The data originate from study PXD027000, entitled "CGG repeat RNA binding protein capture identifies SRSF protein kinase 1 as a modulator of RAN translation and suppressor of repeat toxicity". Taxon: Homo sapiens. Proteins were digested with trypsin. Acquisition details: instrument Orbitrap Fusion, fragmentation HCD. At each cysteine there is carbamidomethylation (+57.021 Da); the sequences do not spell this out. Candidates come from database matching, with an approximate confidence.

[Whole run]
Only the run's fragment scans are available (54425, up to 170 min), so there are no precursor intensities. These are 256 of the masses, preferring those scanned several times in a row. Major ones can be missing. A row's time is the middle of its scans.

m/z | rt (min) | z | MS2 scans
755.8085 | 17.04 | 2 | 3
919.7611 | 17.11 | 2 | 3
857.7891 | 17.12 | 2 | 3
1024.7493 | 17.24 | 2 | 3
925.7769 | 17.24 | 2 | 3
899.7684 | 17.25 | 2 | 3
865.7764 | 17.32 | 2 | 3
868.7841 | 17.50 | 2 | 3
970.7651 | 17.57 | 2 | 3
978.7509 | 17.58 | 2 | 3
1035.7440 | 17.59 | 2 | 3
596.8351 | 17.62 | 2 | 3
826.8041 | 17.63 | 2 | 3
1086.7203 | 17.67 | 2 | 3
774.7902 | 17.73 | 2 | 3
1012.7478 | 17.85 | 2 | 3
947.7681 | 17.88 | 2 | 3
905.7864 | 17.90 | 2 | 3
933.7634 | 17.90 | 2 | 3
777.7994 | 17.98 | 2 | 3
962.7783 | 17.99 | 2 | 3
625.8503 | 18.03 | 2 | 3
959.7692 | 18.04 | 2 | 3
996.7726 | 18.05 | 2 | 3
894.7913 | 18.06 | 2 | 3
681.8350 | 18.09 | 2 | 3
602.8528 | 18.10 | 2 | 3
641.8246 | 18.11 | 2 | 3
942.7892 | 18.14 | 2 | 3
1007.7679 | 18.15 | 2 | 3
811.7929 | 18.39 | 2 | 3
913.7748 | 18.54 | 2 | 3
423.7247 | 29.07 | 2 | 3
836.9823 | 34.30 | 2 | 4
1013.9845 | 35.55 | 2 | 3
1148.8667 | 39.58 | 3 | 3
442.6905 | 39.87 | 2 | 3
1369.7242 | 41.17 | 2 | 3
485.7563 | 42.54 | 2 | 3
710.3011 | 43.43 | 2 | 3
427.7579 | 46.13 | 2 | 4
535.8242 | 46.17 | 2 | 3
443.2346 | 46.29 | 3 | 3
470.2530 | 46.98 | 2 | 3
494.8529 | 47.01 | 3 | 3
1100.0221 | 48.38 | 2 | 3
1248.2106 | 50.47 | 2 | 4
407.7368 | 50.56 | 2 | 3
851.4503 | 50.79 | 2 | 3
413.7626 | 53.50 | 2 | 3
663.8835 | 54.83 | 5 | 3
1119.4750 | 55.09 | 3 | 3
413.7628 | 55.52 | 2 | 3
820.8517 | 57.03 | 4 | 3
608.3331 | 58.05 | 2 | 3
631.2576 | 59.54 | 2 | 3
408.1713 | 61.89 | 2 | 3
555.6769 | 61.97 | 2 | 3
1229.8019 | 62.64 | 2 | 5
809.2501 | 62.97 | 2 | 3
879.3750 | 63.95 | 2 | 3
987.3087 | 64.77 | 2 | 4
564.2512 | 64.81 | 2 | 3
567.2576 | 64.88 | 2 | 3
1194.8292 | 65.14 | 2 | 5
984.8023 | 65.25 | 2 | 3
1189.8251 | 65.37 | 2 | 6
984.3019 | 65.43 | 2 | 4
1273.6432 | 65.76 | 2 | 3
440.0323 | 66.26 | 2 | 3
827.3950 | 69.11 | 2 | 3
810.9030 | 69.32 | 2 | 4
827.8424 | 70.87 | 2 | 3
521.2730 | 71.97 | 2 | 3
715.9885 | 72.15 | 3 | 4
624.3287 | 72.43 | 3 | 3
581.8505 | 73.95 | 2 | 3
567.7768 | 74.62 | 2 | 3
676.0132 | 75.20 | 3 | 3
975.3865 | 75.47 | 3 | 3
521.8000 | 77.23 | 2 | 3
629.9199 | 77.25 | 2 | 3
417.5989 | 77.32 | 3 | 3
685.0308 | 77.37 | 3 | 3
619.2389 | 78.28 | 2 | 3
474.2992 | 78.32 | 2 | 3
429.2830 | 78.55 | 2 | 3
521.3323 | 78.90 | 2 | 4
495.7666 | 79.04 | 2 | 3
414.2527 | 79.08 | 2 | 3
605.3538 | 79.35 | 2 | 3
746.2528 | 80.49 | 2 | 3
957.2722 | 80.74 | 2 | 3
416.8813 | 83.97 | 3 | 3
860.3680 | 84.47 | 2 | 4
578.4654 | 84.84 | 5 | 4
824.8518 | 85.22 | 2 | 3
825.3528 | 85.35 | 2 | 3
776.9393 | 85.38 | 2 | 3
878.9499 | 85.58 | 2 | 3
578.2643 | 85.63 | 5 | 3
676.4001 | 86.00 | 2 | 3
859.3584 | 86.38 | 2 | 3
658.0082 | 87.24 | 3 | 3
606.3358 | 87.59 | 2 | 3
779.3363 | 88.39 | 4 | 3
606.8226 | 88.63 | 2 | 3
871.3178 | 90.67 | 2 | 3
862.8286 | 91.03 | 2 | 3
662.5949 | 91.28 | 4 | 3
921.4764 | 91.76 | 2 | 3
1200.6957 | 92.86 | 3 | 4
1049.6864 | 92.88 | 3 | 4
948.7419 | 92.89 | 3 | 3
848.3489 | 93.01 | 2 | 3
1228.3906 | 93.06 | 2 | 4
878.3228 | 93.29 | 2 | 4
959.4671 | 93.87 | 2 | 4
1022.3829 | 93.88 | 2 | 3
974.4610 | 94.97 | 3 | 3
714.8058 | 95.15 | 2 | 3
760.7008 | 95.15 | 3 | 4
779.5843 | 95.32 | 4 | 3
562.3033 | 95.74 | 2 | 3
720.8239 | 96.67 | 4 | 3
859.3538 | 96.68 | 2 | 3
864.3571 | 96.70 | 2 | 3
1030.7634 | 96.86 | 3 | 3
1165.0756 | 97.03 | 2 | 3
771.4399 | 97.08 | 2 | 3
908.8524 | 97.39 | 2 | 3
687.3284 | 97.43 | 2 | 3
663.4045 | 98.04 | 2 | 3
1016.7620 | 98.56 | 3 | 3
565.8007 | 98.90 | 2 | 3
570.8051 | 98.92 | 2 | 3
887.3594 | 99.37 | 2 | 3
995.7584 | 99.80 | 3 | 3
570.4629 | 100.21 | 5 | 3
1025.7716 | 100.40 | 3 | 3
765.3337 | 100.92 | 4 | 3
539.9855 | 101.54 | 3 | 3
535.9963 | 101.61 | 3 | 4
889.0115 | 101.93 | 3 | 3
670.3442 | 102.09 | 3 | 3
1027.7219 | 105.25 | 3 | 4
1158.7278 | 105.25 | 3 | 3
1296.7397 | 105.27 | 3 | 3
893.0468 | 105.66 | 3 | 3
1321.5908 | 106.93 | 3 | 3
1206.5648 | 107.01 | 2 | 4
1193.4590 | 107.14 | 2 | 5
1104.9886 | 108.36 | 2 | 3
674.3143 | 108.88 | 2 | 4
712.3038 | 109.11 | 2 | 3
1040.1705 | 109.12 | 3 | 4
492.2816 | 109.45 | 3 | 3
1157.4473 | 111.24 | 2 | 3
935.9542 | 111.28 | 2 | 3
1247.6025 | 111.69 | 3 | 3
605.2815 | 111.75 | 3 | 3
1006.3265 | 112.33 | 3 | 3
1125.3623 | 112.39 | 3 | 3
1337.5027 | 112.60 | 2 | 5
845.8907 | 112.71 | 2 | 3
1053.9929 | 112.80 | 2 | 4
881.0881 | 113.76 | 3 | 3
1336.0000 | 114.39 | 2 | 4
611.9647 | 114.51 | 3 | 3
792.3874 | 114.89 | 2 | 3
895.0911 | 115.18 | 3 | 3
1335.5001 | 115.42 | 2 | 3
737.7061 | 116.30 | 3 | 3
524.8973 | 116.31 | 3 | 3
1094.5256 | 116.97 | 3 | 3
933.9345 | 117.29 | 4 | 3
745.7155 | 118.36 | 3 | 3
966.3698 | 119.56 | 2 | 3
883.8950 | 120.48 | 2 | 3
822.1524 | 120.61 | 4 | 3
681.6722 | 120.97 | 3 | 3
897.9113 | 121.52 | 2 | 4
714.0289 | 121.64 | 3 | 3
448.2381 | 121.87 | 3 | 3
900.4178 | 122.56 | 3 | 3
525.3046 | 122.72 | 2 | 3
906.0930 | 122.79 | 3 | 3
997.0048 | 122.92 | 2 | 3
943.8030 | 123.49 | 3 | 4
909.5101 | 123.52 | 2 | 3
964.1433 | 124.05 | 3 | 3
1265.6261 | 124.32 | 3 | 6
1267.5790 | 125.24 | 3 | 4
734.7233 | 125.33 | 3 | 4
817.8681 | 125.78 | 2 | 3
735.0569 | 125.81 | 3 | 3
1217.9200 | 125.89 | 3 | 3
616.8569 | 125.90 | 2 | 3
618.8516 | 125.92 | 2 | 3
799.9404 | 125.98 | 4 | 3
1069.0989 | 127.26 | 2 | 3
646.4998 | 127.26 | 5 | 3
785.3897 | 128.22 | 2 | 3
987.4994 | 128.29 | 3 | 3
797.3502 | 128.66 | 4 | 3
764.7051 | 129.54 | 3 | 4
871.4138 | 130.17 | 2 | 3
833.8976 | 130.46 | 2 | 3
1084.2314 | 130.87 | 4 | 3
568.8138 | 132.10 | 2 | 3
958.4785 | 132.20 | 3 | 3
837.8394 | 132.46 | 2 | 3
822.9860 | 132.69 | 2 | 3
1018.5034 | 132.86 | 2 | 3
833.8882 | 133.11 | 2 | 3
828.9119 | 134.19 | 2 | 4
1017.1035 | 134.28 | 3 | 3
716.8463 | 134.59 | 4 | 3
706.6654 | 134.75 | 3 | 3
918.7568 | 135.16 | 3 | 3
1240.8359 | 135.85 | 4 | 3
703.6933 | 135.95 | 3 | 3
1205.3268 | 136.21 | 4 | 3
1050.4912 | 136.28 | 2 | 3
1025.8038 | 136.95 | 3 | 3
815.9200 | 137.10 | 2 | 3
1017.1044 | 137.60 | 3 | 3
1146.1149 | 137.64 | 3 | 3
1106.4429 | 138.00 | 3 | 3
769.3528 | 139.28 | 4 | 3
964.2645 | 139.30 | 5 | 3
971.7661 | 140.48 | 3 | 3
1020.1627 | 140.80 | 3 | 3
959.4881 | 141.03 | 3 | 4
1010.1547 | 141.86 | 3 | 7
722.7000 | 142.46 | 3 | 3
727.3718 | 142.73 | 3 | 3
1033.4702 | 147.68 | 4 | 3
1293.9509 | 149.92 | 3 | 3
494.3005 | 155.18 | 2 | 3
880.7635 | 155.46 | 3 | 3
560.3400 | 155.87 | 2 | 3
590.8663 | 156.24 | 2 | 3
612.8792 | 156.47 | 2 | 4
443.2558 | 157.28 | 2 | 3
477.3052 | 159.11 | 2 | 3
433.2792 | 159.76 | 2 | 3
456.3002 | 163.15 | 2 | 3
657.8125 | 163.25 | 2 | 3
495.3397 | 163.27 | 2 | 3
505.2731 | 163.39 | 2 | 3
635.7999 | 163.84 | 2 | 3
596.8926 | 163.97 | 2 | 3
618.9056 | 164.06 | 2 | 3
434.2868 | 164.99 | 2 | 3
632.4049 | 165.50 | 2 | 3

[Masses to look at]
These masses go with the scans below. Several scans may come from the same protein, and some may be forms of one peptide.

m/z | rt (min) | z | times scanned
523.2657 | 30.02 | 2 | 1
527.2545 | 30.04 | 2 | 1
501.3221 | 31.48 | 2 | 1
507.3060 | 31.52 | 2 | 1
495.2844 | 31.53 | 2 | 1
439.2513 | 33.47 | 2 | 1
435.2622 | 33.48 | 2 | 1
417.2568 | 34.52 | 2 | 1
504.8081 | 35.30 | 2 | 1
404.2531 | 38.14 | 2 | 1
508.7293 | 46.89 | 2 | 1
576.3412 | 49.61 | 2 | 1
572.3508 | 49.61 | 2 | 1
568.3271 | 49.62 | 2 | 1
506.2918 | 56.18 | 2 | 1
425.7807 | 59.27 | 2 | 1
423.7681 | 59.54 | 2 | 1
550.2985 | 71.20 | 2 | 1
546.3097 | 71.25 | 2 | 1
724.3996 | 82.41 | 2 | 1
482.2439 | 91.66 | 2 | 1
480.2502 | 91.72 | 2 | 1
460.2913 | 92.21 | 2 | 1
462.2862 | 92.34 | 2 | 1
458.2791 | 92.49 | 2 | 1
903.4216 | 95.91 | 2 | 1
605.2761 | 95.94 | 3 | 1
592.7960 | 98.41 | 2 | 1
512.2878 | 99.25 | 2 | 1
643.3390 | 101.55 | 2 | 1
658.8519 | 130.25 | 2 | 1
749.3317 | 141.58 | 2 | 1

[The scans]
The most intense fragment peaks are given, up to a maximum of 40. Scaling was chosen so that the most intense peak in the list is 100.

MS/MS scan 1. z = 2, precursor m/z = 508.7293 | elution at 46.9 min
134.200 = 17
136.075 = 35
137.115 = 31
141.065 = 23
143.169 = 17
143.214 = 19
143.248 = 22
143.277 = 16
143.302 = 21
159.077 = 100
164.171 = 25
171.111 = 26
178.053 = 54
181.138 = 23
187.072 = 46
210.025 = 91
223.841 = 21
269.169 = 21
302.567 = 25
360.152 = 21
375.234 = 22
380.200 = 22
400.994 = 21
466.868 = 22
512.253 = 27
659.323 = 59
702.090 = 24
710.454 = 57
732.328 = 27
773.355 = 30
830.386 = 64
Peak labels: 269.169 = y2+; 512.253 = y4+; 659.323 = y5+; 773.355 = y6+; 830.386 = y7+; 187.072 = b2+; 137.115 = y1-H2O+; 380.200 = y3-NH3+; 159.077 = a2+
Putative peptide: DAGNFDQNK[+8.0142], very strong, 99%
From: Probable ATP-dependent RNA helicase DDX46 (DDX46, Q7L014)

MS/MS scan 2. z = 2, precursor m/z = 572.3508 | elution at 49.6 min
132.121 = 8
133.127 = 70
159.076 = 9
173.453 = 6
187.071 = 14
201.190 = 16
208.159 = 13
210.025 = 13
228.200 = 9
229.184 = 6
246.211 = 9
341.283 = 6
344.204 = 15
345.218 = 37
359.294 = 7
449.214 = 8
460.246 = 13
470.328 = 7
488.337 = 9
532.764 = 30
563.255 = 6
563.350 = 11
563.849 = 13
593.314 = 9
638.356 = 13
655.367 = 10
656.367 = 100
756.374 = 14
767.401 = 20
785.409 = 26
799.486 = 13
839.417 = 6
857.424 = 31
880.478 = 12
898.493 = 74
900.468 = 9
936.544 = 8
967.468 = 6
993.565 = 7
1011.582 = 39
Peak labels: 208.159 = y2+; 345.218 = y3+; 460.246 = y4+; 656.367 = y6+; 785.409 = y7+; 898.493 = y8+; 1011.582 = y9+; 246.211 = b2+; 359.294 = b3+; 488.337 = b4+; 799.486 = b7+; 936.544 = b8+; 993.565 = b9+; 133.127 = y1-H2O+; 638.356 = y6-H2O+; 767.401 = y7-H2O+; 880.478 = y8-H2O+; 228.200 = b2-H2O+; 229.184 = b2-NH3+; 341.283 = b3-H2O+; 470.328 = b4-H2O+; 563.350 = parent-H2O++; 449.214 = PVDH internal; 563.849 = parent-H2O++ 13C
Putative peptide: K[+4.0251]LLEPVDHGK[+4.0251], very strong, 99%
From: Probable ATP-dependent RNA helicase DDX46 (DDX46, Q7L014)

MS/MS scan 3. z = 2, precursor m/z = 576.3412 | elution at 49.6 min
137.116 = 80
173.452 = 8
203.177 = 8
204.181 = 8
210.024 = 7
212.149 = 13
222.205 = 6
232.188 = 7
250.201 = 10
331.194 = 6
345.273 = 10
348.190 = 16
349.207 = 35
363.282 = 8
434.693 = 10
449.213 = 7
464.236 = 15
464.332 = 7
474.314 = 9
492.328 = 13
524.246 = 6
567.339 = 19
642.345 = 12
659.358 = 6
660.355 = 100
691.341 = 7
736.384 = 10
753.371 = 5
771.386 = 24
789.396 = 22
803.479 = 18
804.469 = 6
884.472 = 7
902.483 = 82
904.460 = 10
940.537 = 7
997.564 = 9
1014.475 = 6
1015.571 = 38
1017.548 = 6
Peak labels: 212.149 = y2+; 349.207 = y3+; 464.236 = y4+; 660.355 = y6+; 789.396 = y7+; 902.483 = y8+; 1015.571 = y9+; 250.201 = b2+; 363.282 = b3+; 492.328 = b4+; 803.479 = b7+; 940.537 = b8+; 997.564 = b9+; 137.116 = y1-H2O+; 331.194 = y3-H2O+; 642.345 = y6-H2O+; 771.386 = y7-H2O+; 884.472 = y8-H2O+; 232.188 = b2-H2O+; 345.273 = b3-H2O+; 474.314 = b4-H2O+; 222.205 = a2+; 464.332 = a4+; 567.339 = parent-H2O++; 449.213 = PVDH internal
Putative peptide: K[+8.0142]LLEPVDHGK[+8.0142], very strong, 99%
From: Probable ATP-dependent RNA helicase DDX46 (DDX46, Q7L014)

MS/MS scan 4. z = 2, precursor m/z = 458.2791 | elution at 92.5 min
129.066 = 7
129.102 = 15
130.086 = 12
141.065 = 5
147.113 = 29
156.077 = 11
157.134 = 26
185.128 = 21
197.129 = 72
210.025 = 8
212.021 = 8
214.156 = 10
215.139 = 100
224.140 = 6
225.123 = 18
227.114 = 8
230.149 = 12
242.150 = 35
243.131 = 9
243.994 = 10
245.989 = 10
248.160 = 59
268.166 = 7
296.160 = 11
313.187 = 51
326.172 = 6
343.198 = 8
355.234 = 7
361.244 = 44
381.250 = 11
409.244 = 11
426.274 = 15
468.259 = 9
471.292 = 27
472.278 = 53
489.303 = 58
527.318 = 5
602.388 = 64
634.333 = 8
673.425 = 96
Peak labels: 147.113 = y1+; 248.160 = y2+; 361.244 = y3+; 489.303 = y4+; 602.388 = y5+; 673.425 = y6+; 243.131 = b2+; 129.102 = y1-H2O+; 130.086 = y1-NH3+; 230.149 = y2-H2O+; 471.292 = y4-H2O+; 472.278 = y4-NH3+; 225.123 = b2-H2O+; 296.160 = b3-H2O+; 409.244 = b4-H2O+; 215.139 = a2+; 157.134 = LA-CO internal; 185.128 = LA internal; 214.156 = LQ-CO internal; 242.150 = LQ internal; 313.187 = ALQ internal; 343.198 = QIT internal; 355.234 = LQI internal; 426.274 = LALQ internal
Putative peptide: ELALQITK, very strong, 99%
From: Probable ATP-dependent RNA helicase DDX46 (DDX46, Q7L014)

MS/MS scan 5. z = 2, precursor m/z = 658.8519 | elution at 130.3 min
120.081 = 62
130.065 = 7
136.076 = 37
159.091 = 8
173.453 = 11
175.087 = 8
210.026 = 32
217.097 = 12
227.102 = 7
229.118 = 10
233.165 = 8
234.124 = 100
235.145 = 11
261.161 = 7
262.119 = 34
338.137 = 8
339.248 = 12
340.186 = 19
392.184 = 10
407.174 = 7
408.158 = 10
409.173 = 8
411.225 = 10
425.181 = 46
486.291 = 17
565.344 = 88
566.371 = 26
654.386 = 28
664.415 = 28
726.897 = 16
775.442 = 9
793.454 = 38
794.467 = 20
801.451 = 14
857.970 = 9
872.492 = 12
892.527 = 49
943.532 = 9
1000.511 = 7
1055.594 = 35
Peak labels: 339.248 = y3+; 565.344 = y5+; 664.415 = y6+; 793.454 = y7+; 892.527 = y8+; 1055.594 = y9+; 262.119 = b2+; 425.181 = b3+; 775.442 = y7-H2O+; 407.174 = b3-H2O+; 408.158 = b3-NH3+; 234.124 = a2+; 227.102 = PE internal; 229.118 = VE internal; 340.186 = PEL internal; 392.184 = YVE internal; 411.225 = PELA internal; 120.081 = immonium F; 136.076 = immonium Y
Putative peptide: NFYVEVPELAK[+8.0142], very strong, 99%
From: Probable ATP-dependent RNA helicase DDX46 (DDX46, Q7L014)

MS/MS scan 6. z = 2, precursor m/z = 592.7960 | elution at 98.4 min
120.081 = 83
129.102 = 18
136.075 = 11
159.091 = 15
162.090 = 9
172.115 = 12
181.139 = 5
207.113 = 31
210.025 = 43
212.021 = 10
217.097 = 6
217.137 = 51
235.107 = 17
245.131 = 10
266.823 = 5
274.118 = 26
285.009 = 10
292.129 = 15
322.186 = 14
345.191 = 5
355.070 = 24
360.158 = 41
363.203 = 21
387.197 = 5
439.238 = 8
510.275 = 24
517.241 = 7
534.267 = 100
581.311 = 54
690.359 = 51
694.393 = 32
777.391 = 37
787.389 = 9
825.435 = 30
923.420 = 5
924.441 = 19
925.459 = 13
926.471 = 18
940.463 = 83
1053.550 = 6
Peak labels: 181.139 = y1+; 439.238 = y4+; 510.275 = y5+; 581.311 = y6+; 694.393 = y7+; 825.435 = y8+; 940.463 = y9+; 1053.550 = y10+; 245.131 = b2+; 360.158 = b3+; 217.137 = a2+
Putative peptide: MIDMLAANSGR[+6.0201], very strong, 99%
From: Probable ATP-dependent RNA helicase DDX46 (DDX46, Q7L014)

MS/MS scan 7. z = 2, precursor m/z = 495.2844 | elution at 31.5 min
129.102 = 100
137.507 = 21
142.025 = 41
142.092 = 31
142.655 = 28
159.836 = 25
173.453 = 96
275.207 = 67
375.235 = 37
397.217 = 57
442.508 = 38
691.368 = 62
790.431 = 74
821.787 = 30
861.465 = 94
Peak labels: 275.207 = y2+; 691.368 = y6+; 790.431 = y7+; 861.465 = y8+; 129.102 = y1-H2O+
Putative peptide: KAVVDSDKK, very strong, 99%
From: Probable ATP-dependent RNA helicase DDX46 (DDX46, Q7L014)

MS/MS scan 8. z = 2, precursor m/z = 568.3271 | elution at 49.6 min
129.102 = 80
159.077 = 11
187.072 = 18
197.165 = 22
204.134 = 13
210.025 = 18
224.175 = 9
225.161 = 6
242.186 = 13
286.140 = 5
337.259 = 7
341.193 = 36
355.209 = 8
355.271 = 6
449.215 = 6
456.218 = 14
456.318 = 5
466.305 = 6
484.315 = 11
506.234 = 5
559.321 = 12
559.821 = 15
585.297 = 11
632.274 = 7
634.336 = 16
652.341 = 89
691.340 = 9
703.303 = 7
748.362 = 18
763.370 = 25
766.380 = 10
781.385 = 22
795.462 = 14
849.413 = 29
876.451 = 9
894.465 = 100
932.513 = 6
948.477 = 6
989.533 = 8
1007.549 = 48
Peak labels: 204.134 = y2+; 341.193 = y3+; 456.218 = y4+; 652.341 = y6+; 781.385 = y7+; 894.465 = y8+; 1007.549 = y9+; 242.186 = b2+; 355.271 = b3+; 484.315 = b4+; 795.462 = b7+; 932.513 = b8+; 989.533 = b9+; 129.102 = y1-H2O+; 634.336 = y6-H2O+; 763.370 = y7-H2O+; 876.451 = y8-H2O+; 224.175 = b2-H2O+; 225.161 = b2-NH3+; 337.259 = b3-H2O+; 466.305 = b4-H2O+; 456.318 = a4+; 559.321 = parent-H2O++; 449.215 = PVDH internal; 506.234 = PVDHG internal; 559.821 = parent-H2O++ 13C
Putative peptide: KLLEPVDHGK, very strong, 99%
From: Probable ATP-dependent RNA helicase DDX46 (DDX46, Q7L014)
Likely also present: DAVTYTEHAK [z=2] - 187.072 = b2+; 286.140 = b3+; 355.209 = y3+; 585.297 = y5+; 748.362 = y6+; 849.413 = y7+; 948.477 = y8+

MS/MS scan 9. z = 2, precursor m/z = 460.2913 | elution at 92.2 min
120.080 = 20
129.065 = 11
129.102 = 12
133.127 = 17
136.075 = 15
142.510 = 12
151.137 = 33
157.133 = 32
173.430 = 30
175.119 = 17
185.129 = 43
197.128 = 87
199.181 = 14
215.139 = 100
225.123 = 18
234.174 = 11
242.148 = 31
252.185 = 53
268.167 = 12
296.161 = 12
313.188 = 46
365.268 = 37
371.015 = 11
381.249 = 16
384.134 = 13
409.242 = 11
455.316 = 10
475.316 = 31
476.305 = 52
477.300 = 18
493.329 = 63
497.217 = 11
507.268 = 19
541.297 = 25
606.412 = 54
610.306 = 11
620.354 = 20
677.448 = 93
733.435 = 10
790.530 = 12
Relative to scan 4, the neutral mass is about 4.02 Da heavier. Moved by the same mass: scan 4's y1+ to 151.137, y2+ to 252.185, y3+ to 365.268, y4+ to 493.329, y5+ to 606.412.
Peak labels: 151.137 = y1+; 252.185 = y2+; 365.268 = y3+; 493.329 = y4+; 606.412 = y5+; 677.448 = y6+; 790.530 = y7+; 133.127 = y1-H2O+; 234.174 = y2-H2O+; 475.316 = y4-H2O+; 476.305 = y4-NH3+; 225.123 = b2-H2O+; 296.161 = b3-H2O+; 409.242 = b4-H2O+; 215.139 = a2+; 157.133 = LA-CO internal; 185.129 = LA internal; 242.148 = LQ internal; 313.188 = ALQ internal
Putative peptide: ELALQITK[+4.0251], very strong, 99%
From: Probable ATP-dependent RNA helicase DDX46 (DDX46, Q7L014)

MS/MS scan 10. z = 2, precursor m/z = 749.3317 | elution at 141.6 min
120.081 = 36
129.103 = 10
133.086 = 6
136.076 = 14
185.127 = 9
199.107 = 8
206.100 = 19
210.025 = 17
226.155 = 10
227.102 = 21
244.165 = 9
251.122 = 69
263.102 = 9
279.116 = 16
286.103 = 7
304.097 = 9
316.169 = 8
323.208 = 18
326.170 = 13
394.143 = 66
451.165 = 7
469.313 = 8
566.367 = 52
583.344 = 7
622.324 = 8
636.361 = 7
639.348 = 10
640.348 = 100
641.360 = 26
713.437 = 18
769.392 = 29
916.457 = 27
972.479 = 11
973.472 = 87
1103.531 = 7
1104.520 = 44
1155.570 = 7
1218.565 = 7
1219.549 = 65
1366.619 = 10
Peak labels: 185.127 = y1+; 316.169 = y2+; 640.348 = y5+; 769.392 = y6+; 916.457 = y7+; 973.472 = y8+; 1104.520 = y9+; 1219.549 = y10+; 1366.619 = y11+; 279.116 = b2+; 394.143 = b3+; 251.122 = a2+; 199.107 = EP-CO internal; 227.102 = EP internal; 263.102 = FD internal; 304.097 = DMG internal; 451.165 = FDMG internal; 120.081 = immonium F
Putative peptide: MFDMGFEPQVMR[+10.0083], very strong, 99%
From: Probable ATP-dependent RNA helicase DDX46 (DDX46, Q7L014)

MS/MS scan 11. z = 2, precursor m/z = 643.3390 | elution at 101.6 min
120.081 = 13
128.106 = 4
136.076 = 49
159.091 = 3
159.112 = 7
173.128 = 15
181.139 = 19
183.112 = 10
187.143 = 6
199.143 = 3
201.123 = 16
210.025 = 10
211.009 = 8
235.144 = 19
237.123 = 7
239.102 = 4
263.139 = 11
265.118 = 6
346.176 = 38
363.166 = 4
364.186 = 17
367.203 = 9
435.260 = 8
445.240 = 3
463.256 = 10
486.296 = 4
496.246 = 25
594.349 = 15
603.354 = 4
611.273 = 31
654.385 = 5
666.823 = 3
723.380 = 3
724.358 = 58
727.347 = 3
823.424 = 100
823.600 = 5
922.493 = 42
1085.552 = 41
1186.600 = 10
Peak labels: 181.139 = y1+; 367.203 = y3+; 496.246 = y4+; 611.273 = y5+; 724.358 = y6+; 823.424 = y7+; 922.493 = y8+; 1085.552 = y9+; 1186.600 = y10+; 201.123 = b2+; 364.186 = b3+; 463.256 = b4+; 183.112 = b2-H2O+; 346.176 = b3-H2O+; 445.240 = b4-H2O+; 173.128 = a2+; 435.260 = a4+; 199.143 = VV internal; 235.144 = YV-CO internal; 237.123 = TY-CO internal; 263.139 = YV internal; 265.118 = TY internal; 136.076 = immonium Y
Putative peptide: VTYVVLDEADR[+6.0201], very strong, 99%
From: Probable ATP-dependent RNA helicase DDX46 (DDX46, Q7L014)

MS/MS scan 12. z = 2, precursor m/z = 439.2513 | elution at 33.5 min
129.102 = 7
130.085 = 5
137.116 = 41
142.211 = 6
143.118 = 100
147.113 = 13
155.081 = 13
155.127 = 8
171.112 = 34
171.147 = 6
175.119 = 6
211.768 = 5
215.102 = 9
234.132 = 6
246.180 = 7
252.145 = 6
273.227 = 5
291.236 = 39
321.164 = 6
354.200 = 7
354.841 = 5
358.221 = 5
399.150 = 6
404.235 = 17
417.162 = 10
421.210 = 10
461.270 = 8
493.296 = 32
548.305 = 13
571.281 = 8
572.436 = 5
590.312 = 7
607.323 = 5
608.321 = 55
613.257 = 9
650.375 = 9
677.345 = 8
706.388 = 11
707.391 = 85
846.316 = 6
Peak labels: 155.127 = y1+; 291.236 = y2+; 493.296 = y4+; 608.321 = y5+; 707.391 = y6+; 354.200 = y6++; 171.112 = b2+; 137.116 = y1-H2O+; 273.227 = y2-H2O+; 590.312 = y5-H2O+; 143.118 = a2+; 215.102 = VD internal; 252.145 = DK[+8.0142] internal; 417.162 = VDSD internal
Putative peptide: AVVDSDK[+8.0142]K[+8.0142], very strong, 99%
From: Probable ATP-dependent RNA helicase DDX46 (DDX46, Q7L014)

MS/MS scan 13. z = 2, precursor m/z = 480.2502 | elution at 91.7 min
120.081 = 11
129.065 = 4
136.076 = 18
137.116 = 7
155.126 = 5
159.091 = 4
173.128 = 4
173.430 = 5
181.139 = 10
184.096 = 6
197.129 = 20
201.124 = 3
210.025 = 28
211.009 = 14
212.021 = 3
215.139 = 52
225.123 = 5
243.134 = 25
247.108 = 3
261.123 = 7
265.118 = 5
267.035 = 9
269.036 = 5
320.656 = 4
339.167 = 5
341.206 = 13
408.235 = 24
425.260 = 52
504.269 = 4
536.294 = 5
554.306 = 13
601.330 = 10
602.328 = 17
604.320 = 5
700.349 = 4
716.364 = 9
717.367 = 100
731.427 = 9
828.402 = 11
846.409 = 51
Peak labels: 181.139 = y1+; 425.260 = y3+; 554.306 = y4+; 717.367 = y5+; 846.409 = y6+; 243.134 = b2+; 408.235 = y3-NH3+; 536.294 = y4-H2O+; 828.402 = y6-H2O+; 225.123 = b2-H2O+; 215.139 = a2+; 120.081 = immonium F; 136.076 = immonium Y
Putative peptide: IEYEPFR[+6.0201], very strong, 99%
From: Probable ATP-dependent RNA helicase DDX46 (DDX46, Q7L014)

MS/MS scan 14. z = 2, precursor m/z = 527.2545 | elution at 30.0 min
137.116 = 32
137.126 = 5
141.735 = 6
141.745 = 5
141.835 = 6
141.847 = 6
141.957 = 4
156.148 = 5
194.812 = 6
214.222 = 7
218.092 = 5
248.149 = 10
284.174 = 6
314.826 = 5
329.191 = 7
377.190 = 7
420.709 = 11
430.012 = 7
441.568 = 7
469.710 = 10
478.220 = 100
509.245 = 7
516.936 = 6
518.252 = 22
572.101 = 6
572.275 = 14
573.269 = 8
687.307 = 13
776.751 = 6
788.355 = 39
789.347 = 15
Peak labels: 329.191 = y3+; 572.275 = y6+; 687.307 = y7+; 788.355 = y8+; 137.116 = y1-H2O+; 248.149 = b2-H2O+; 518.252 = parent-H2O++
Putative peptide: EK[+8.0142]TDGGESSK[+8.0142], strong, 90%
From: Probable ATP-dependent RNA helicase DDX46 (DDX46, Q7L014)

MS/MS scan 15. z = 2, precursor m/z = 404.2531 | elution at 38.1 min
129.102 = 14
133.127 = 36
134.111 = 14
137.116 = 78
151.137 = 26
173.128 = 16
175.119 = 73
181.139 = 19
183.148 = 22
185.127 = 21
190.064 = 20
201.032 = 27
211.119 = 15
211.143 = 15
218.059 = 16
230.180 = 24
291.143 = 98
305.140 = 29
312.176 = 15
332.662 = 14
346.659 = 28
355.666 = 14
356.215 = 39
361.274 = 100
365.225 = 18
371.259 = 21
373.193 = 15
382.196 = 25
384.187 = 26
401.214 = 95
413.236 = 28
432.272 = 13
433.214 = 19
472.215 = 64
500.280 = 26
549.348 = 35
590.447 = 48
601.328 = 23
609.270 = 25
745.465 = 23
Peak labels: 151.137 = y1+; 361.274 = y3+; 590.447 = y5+; 218.059 = b2+; 133.127 = y1-H2O+; 134.111 = y1-NH3+; 190.064 = a2+
Putative peptide: GCPK[+4.0251]PIK[+4.0251], strong, 95%
From: Probable ATP-dependent RNA helicase DDX46 (DDX46, Q7L014)

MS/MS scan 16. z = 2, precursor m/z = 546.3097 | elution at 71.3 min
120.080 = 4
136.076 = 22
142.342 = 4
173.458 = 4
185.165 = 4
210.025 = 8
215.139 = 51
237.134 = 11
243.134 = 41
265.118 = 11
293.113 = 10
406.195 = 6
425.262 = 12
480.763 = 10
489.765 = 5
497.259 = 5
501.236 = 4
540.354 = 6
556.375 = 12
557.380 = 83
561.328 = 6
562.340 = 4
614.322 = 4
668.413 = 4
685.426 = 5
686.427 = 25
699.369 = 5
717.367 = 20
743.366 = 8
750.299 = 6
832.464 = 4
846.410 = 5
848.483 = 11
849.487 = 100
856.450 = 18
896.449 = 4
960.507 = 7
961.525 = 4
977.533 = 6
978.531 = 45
Compared with scan 13, this peptide measures about 132.12 Da heavier. Recurring here: that scan's b2+. Shifted by that mass: that scan's y3+ to 557.380 (y4+ here), y4+ to 686.427 (y5+ here), y5+ to 849.487 (y6+ here), y6+ to 978.531 (y7+ here).
Peak labels: 557.380 = y4+; 686.427 = y5+; 849.487 = y6+; 978.531 = y7+; 489.765 = y7++; 243.134 = b2+; 406.195 = b3+; 540.354 = y4-NH3+; 668.413 = y5-H2O+; 832.464 = y6-NH3+; 480.763 = y7-H2O++; 215.139 = a2+; 265.118 = EY-CO internal; 293.113 = EY internal; 120.080 = immonium F; 136.076 = immonium Y
Putative peptide: IEYEPFR[+6.0201]K[+4.0251], very strong, 99%
From: Probable ATP-dependent RNA helicase DDX46 (DDX46, Q7L014)

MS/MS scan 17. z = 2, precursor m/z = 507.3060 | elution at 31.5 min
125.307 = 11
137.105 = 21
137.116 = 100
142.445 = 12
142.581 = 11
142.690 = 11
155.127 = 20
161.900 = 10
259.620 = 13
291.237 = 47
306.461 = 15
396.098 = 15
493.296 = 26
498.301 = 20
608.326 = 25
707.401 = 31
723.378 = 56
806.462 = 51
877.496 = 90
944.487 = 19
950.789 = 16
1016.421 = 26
Against scan 12, the neutral mass is about 136.11 Da heavier. Recurring here: that scan's y1+, y2+, y4+ and y5+.
Peak labels: 155.127 = y1+; 291.237 = y2+; 493.296 = y4+; 608.326 = y5+; 806.462 = y7+; 877.496 = y8+; 723.378 = b7+; 137.116 = y1-H2O+; 498.301 = parent-H2O++
Putative peptide: K[+8.0142]AVVDSDK[+8.0142]K[+8.0142], very strong, 99%
From: Probable ATP-dependent RNA helicase DDX46 (DDX46, Q7L014)

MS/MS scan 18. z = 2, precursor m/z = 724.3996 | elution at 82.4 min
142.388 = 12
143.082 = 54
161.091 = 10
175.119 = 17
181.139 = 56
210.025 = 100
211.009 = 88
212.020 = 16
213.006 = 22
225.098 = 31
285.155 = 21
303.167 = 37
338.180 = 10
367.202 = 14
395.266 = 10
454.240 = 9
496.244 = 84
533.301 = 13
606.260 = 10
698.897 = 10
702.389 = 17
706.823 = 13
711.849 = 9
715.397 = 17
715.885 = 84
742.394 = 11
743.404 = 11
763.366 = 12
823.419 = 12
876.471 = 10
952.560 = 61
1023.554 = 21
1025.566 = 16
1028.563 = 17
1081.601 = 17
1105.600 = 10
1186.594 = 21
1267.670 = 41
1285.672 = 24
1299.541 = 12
Relative to scan 11, this peptide measures about 162.12 Da heavier. Recurring here: scan 11's y1+, y3+, y4+, y7+ and y10+.
Peak labels: 181.139 = y1+; 367.202 = y3+; 496.244 = y4+; 823.419 = y7+; 1186.594 = y10+; 1285.672 = y11+; 952.560 = b8+; 1081.601 = b9+; 1267.670 = b11+; 715.397 = parent-H2O++; 715.885 = parent-NH3++
Putative peptide: R[+6.0201]VTYVVLDEADR[+6.0201], very strong, 99%
From: Probable ATP-dependent RNA helicase DDX46 (DDX46, Q7L014)

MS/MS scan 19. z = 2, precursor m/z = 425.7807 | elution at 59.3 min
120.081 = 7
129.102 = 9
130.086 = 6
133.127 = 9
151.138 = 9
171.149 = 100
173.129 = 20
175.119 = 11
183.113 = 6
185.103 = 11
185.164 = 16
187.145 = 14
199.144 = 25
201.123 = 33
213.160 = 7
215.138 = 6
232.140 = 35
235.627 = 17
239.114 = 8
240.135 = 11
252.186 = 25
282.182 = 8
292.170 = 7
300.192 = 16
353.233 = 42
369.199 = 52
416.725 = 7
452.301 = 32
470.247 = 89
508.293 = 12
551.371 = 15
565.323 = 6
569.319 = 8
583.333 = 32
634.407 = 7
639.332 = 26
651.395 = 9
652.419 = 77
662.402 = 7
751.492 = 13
Peak labels: 151.138 = y1+; 252.186 = y2+; 353.233 = y3+; 452.301 = y4+; 551.371 = y5+; 652.419 = y6+; 751.492 = y7+; 199.144 = b2+; 300.192 = b3+; 133.127 = y1-H2O+; 634.407 = y6-H2O+; 282.182 = b3-H2O+; 171.149 = a2+; 173.129 = VT-CO internal; 183.113 = VT-H2O internal; 201.123 = VT internal
Putative peptide: VVTVVTTK[+4.0251], very strong, 99%
From: Probable ATP-dependent RNA helicase DDX46 (DDX46, Q7L014)

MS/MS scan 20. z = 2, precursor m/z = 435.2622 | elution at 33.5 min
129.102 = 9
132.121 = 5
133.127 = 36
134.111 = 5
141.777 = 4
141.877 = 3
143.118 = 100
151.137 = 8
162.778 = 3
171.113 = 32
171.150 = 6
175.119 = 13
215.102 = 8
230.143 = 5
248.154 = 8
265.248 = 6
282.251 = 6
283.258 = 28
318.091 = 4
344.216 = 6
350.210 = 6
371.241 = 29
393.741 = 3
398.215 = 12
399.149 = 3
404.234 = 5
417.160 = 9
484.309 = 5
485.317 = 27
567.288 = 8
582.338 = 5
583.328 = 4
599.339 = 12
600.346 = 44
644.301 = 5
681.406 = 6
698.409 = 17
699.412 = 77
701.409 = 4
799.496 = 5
Against scan 12, the neutral mass is about 7.98 Da lighter. Recurring here: scan 12's b2+. Shifted by that mass, divided by the ion's charge: that scan's y2+ to 283.258, y4+ to 485.317, y5+ to 600.346, y6+ to 699.412, y6++ to 350.210.
Peak labels: 151.137 = y1+; 283.258 = y2+; 485.317 = y4+; 600.346 = y5+; 699.412 = y6+; 350.210 = y6++; 171.113 = b2+; 133.127 = y1-H2O+; 134.111 = y1-NH3+; 265.248 = y2-H2O+; 582.338 = y5-H2O+; 681.406 = y6-H2O+; 143.118 = a2+; 215.102 = VD internal; 248.154 = DK[+4.0251] internal; 318.091 = DSD internal; 417.160 = VDSD internal
Putative peptide: AVVDSDK[+4.0251]K[+4.0251], very strong, 99%
From: Probable ATP-dependent RNA helicase DDX46 (DDX46, Q7L014)

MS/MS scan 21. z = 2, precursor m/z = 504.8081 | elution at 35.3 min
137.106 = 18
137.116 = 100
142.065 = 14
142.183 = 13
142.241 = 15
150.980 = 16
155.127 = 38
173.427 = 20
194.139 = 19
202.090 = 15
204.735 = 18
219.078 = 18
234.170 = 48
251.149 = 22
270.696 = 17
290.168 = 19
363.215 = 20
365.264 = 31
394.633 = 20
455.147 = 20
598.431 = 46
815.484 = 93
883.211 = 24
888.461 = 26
Peak labels: 155.127 = y1+; 365.264 = y3+; 598.431 = y5+; 815.484 = y7+; 194.139 = b2+; 137.116 = y1-H2O+
Putative peptide: GK[+8.0142]GCPK[+8.0142]PIK[+8.0142], very strong, 99%
From: Probable ATP-dependent RNA helicase DDX46 (DDX46, Q7L014)

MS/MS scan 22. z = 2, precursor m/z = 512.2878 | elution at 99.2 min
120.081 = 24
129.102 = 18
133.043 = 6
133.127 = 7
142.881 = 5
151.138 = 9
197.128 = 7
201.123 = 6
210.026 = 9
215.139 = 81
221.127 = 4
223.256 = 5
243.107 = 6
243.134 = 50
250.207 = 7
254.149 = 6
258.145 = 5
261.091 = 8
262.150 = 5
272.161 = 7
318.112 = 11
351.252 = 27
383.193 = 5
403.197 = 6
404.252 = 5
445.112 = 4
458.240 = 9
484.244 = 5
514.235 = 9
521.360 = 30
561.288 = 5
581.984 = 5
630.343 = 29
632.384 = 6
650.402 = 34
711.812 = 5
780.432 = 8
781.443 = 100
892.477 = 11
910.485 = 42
Peak labels: 151.138 = y1+; 250.207 = y2+; 351.252 = y3+; 521.360 = y5+; 650.402 = y6+; 781.443 = y7+; 910.485 = y8+; 243.134 = b2+; 133.127 = y1-H2O+; 892.477 = y8-H2O+; 215.139 = a2+; 201.123 = TV internal; 254.149 = GIT-H2O internal; 261.091 = EM internal; 272.161 = GIT internal; 318.112 = MEG internal
Putative peptide: LEMEGITVK[+4.0251], very strong, 99%
From: Probable ATP-dependent RNA helicase DDX46 (DDX46, Q7L014)

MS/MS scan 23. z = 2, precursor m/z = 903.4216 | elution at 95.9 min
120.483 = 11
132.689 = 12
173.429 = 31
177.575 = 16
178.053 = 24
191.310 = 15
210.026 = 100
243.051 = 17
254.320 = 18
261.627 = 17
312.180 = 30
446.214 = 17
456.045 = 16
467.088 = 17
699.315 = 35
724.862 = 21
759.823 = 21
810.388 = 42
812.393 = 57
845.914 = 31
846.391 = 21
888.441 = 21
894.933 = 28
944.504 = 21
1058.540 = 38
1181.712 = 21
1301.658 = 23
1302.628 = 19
Peak labels: 312.180 = y2+; 699.315 = y5+; 812.393 = y6+; 944.504 = y7+; 1058.540 = y8+; 1301.658 = y10+; 724.862 = y11++; 810.388 = y13++; 845.914 = y14++
Putative peptide: DAGNFDQNK[+4.0251]LEEEMR[+6.0201], very strong, 99%
From: Probable ATP-dependent RNA helicase DDX46 (DDX46, Q7L014)

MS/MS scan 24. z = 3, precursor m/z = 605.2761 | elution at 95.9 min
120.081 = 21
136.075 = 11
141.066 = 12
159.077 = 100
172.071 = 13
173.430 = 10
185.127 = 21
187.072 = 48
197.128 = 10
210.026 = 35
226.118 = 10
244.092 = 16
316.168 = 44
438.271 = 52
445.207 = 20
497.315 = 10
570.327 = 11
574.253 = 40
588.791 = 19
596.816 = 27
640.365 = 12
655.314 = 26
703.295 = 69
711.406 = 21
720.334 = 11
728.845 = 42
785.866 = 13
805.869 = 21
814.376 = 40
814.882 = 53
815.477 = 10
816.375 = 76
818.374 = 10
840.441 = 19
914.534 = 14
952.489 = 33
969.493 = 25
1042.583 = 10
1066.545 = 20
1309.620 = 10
Against scan 1, this peptide measures about 797.36 Da heavier. Shared peaks include scan 1's b2+. Shifted by that mass: that scan's y2+ to 1066.545 (y8+ here), y4+ to 1309.620 (y10+ here).
Peak labels: 185.127 = y1+; 316.168 = y2+; 445.207 = y3+; 574.253 = y4+; 703.295 = y5+; 816.375 = y6+; 952.489 = y7+; 1066.545 = y8+; 1309.620 = y10+; 655.314 = y10++; 728.845 = y11++; 785.866 = y12++; 814.376 = y13++; 187.072 = b2+; 244.092 = b3+; 588.791 = y9-H2O++; 720.334 = y11-NH3++; 805.869 = y13-NH3++; 159.077 = a2+; 172.071 = GN internal; 120.081 = immonium F; 814.882 = y13++ 13C
Putative peptide: DAGNFDQNK[+8.0142]LEEEMR[+10.0083], very strong, 99%
From: Probable ATP-dependent RNA helicase DDX46 (DDX46, Q7L014)

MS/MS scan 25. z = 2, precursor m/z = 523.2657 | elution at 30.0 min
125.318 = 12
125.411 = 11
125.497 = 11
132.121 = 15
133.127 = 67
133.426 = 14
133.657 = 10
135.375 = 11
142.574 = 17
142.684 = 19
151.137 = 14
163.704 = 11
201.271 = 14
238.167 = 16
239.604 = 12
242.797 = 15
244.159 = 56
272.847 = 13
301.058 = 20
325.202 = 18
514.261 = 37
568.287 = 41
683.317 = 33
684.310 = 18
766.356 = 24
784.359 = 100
Peak labels: 151.137 = y1+; 238.167 = y2+; 325.202 = y3+; 568.287 = y6+; 683.317 = y7+; 784.359 = y8+; 133.127 = y1-H2O+; 766.356 = y8-H2O+; 244.159 = b2-H2O+; 514.261 = parent-H2O++
Putative peptide: EK[+4.0251]TDGGESSK[+4.0251], very strong, 99%
From: Probable ATP-dependent RNA helicase DDX46 (DDX46, Q7L014)

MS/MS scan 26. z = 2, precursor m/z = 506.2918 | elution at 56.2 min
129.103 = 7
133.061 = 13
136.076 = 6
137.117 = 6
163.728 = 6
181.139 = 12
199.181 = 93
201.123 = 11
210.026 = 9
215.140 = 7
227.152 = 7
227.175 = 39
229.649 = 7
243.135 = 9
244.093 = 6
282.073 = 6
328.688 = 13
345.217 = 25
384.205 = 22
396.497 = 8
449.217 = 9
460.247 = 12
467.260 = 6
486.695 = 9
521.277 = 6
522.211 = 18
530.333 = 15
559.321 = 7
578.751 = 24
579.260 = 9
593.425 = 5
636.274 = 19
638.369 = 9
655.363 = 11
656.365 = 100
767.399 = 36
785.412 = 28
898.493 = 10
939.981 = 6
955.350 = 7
Against scan 2, the neutral mass is about 132.12 Da lighter. Recurring here: that scan's y3+, y4+, y6+, y7+ and y8+. Shifted by that mass: scan 2's b3+ to 227.175 (b2+ here).
Peak labels: 345.217 = y3+; 460.247 = y4+; 559.321 = y5+; 656.365 = y6+; 328.688 = y6++; 785.412 = y7+; 898.493 = y8+; 227.175 = b2+; 638.369 = y6-H2O+; 767.399 = y7-H2O+; 384.205 = y7-H2O++; 199.181 = a2+; 215.140 = LE-CO internal; 243.135 = LE internal; 449.217 = PVDH internal
Putative peptide: LLEPVDHGK[+4.0251], very strong, 99%
From: Probable ATP-dependent RNA helicase DDX46 (DDX46, Q7L014)

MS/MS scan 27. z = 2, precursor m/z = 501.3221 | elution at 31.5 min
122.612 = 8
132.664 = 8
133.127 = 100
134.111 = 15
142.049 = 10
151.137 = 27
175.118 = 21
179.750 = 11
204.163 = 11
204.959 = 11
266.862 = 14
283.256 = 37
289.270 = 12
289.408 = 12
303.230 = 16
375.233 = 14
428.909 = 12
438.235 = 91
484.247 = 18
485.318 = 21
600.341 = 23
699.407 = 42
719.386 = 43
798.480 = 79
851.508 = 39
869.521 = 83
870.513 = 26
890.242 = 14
Relative to scan 20, the neutral mass is about 132.12 Da heavier. Shared peaks include scan 20's y1+, y2+, y4+, y5+ and y6+. Moved by the same mass: scan 20's b2+ to 303.230 (b3+ here).
Peak labels: 151.137 = y1+; 283.256 = y2+; 485.318 = y4+; 600.341 = y5+; 699.407 = y6+; 798.480 = y7+; 869.521 = y8+; 204.163 = b2+; 303.230 = b3+; 719.386 = b7+; 851.508 = b8+; 133.127 = y1-H2O+; 134.111 = y1-NH3+
Putative peptide: K[+4.0251]AVVDSDK[+4.0251]K[+4.0251], very strong, 99%
From: Probable ATP-dependent RNA helicase DDX46 (DDX46, Q7L014)

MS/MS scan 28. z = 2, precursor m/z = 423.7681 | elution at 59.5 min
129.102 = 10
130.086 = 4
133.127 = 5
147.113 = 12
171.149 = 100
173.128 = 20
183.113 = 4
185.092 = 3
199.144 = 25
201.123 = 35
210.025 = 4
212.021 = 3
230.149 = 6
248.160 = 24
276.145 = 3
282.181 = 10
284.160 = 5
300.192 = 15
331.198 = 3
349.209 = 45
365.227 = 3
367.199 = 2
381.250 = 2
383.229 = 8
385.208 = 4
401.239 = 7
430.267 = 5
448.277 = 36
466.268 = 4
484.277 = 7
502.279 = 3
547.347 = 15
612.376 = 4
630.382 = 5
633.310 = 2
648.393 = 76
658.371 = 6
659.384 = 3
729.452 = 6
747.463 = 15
Against scan 19, this peptide measures about 4.03 Da lighter. Recurring here: that scan's b2+ and b3+. Shifted by that mass: that scan's y1+ to 147.113, y2+ to 248.160, y3+ to 349.209, y4+ to 448.277, y5+ to 547.347.
Peak labels: 147.113 = y1+; 248.160 = y2+; 349.209 = y3+; 448.277 = y4+; 547.347 = y5+; 648.393 = y6+; 747.463 = y7+; 199.144 = b2+; 300.192 = b3+; 129.102 = y1-H2O+; 130.086 = y1-NH3+; 230.149 = y2-H2O+; 331.198 = y3-H2O+; 430.267 = y4-H2O+; 630.382 = y6-H2O+; 729.452 = y7-H2O+; 365.227 = y7-H2O++; 282.181 = b3-H2O+; 381.250 = b4-H2O+; 171.149 = a2+; 173.128 = VT-CO internal; 183.113 = VT-H2O internal; 201.123 = VT internal; 401.239 = TVVT internal
Putative peptide: VVTVVTTK, very strong, 99%
From: Probable ATP-dependent RNA helicase DDX46 (DDX46, Q7L014)

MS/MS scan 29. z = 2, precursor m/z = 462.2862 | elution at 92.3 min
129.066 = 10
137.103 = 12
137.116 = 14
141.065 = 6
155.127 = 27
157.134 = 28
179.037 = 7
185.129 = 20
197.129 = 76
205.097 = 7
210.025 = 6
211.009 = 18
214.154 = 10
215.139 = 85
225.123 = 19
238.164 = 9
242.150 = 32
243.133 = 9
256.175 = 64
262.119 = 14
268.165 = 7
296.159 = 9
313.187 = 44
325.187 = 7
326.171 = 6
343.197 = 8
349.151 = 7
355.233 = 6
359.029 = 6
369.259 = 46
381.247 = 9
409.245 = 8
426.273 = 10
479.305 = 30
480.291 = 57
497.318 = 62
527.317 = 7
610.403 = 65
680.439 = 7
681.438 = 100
Relative to scan 4, the neutral mass is about 8.01 Da heavier. Recurring here: that scan's b2+. Moved by the same mass: scan 4's y1+ to 155.127, y2+ to 256.175, y3+ to 369.259, y4+ to 497.318, y5+ to 610.403.
Peak labels: 155.127 = y1+; 256.175 = y2+; 369.259 = y3+; 497.318 = y4+; 610.403 = y5+; 681.438 = y6+; 243.133 = b2+; 137.116 = y1-H2O+; 238.164 = y2-H2O+; 479.305 = y4-H2O+; 480.291 = y4-NH3+; 225.123 = b2-H2O+; 296.159 = b3-H2O+; 409.245 = b4-H2O+; 215.139 = a2+; 157.134 = LA-CO internal; 185.129 = LA internal; 214.154 = LQ-CO internal; 242.150 = LQ internal; 313.187 = ALQ internal; 325.187 = QIT-H2O internal; 343.197 = QIT internal; 355.233 = LQI internal; 426.273 = LALQ internal
Putative peptide: ELALQITK[+8.0142], very strong, 99%
From: Probable ATP-dependent RNA helicase DDX46 (DDX46, Q7L014)

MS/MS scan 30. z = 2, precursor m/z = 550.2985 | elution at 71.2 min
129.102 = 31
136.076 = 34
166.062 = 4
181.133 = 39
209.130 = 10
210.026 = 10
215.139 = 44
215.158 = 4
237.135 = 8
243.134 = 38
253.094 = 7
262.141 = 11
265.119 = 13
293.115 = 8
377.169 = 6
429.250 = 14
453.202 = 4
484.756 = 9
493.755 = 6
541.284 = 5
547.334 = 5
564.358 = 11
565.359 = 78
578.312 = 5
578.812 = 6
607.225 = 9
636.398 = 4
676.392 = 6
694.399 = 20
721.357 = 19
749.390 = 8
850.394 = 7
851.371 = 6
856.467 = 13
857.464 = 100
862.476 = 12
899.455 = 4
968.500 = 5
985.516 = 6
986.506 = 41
Relative to scan 16, the neutral mass is about 7.98 Da heavier. Recurring here: scan 16's b2+. Moved by the same mass, divided by the ion's charge: that scan's y4+ to 565.359, y5+ to 694.399, y6+ to 857.464, y7+ to 986.506, y7++ to 493.755.
Peak labels: 565.359 = y4+; 694.399 = y5+; 857.464 = y6+; 986.506 = y7+; 493.755 = y7++; 243.134 = b2+; 676.392 = y5-H2O+; 968.500 = y7-H2O+; 484.756 = y7-H2O++; 215.139 = a2+; 265.119 = EY-CO internal; 293.115 = EY internal; 136.076 = immonium Y
Putative peptide: IEYEPFR[+10.0083]K[+8.0142], very strong, 99%
From: Probable ATP-dependent RNA helicase DDX46 (DDX46, Q7L014)

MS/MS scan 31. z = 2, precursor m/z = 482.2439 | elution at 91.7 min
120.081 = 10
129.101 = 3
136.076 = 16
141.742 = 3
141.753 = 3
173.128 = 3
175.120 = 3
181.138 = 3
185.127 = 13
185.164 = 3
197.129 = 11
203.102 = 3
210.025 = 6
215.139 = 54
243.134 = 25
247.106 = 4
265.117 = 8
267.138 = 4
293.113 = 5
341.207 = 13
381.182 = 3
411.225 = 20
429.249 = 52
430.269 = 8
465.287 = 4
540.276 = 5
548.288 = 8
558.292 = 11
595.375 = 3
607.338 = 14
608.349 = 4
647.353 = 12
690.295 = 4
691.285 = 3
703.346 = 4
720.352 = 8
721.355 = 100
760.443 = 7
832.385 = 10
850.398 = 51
Compared with scan 13, the neutral mass is about 3.99 Da heavier. Recurring here: scan 13's b2+. Shifted by that mass: scan 13's y1+ to 185.127, y3+ to 429.249, y4+ to 558.292, y5+ to 721.355, y6+ to 850.398.
Peak labels: 185.127 = y1+; 429.249 = y3+; 558.292 = y4+; 721.355 = y5+; 850.398 = y6+; 243.134 = b2+; 540.276 = y4-H2O+; 703.346 = y5-H2O+; 832.385 = y6-H2O+; 215.139 = a2+; 265.117 = EY-CO internal; 293.113 = EY internal; 120.081 = immonium F; 136.076 = immonium Y
Putative peptide: IEYEPFR[+10.0083], very strong, 99%
From: Probable ATP-dependent RNA helicase DDX46 (DDX46, Q7L014)

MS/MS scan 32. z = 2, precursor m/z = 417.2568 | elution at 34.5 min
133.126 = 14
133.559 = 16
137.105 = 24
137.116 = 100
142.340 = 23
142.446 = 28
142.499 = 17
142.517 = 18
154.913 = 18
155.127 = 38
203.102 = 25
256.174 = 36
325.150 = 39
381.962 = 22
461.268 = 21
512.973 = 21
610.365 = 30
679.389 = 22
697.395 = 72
Peak labels: 155.127 = y1+; 256.174 = y2+; 610.365 = y6+; 697.395 = y7+; 679.389 = b7+; 137.116 = y1-H2O+
Putative peptide: K[+8.0142]SGPTVTK[+8.0142], very strong, 99%
From: Probable ATP-dependent RNA helicase DDX46 (DDX46, Q7L014)

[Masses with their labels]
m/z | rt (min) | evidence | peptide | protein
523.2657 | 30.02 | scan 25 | EK[+4.0251]TDGGESSK[+4.0251] | DDX46
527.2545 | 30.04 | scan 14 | EK[+8.0142]TDGGESSK[+8.0142] | DDX46
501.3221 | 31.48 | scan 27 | K[+4.0251]AVVDSDK[+4.0251]K[+4.0251] | DDX46
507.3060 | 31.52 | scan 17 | K[+8.0142]AVVDSDK[+8.0142]K[+8.0142] | DDX46
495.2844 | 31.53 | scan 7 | KAVVDSDKK | DDX46
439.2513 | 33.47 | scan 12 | AVVDSDK[+8.0142]K[+8.0142] | DDX46
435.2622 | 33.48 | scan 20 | AVVDSDK[+4.0251]K[+4.0251] | DDX46
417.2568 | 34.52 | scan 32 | K[+8.0142]SGPTVTK[+8.0142] | DDX46
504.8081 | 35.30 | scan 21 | GK[+8.0142]GCPK[+8.0142]PIK[+8.0142] | DDX46
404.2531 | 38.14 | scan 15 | GCPK[+4.0251]PIK[+4.0251] | DDX46
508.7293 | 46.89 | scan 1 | DAGNFDQNK[+8.0142] | DDX46
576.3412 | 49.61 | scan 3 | K[+8.0142]LLEPVDHGK[+8.0142] | DDX46
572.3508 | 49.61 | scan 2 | K[+4.0251]LLEPVDHGK[+4.0251] | DDX46
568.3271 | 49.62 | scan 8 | KLLEPVDHGK | DDX46
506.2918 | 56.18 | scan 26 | LLEPVDHGK[+4.0251] | DDX46
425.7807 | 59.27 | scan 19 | VVTVVTTK[+4.0251] | DDX46
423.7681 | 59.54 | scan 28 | VVTVVTTK | DDX46
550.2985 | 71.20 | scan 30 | IEYEPFR[+10.0083]K[+8.0142] | DDX46
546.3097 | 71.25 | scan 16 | IEYEPFR[+6.0201]K[+4.0251] | DDX46
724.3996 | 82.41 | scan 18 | R[+6.0201]VTYVVLDEADR[+6.0201] | DDX46
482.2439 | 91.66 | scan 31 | IEYEPFR[+10.0083] | DDX46
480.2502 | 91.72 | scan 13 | IEYEPFR[+6.0201] | DDX46
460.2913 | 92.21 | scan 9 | ELALQITK[+4.0251] | DDX46
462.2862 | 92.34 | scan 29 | ELALQITK[+8.0142] | DDX46
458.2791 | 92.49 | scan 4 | ELALQITK | DDX46
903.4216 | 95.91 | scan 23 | DAGNFDQNK[+4.0251]LEEEMR[+6.0201] | DDX46
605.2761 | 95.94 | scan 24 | DAGNFDQNK[+8.0142]LEEEMR[+10.0083] | DDX46
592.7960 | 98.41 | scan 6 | MIDMLAANSGR[+6.0201] | DDX46
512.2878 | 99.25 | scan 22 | LEMEGITVK[+4.0251] | DDX46
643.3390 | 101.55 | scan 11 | VTYVVLDEADR[+6.0201] | DDX46
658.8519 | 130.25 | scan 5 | NFYVEVPELAK[+8.0142] | DDX46
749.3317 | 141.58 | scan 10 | MFDMGFEPQVMR[+10.0083] | DDX46

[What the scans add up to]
- Scans 1, 2, 3, 4, 5, 6, 7, 8, 9, 10, 11, 12, 13, 14, 15, 16, 17, 18, 19, 20, 21, 22, 23, 24, 25, 26, 27, 28, 29, 30, 31 and 32: 20 peptides of Probable ATP-dependent RNA helicase DDX46 (DDX46, Q7L014). These scans cover residues 122-131, 147-161, 256-280, 316-344, 355-372, 456-463, 506-516 and 522-545 of its 1031 residues.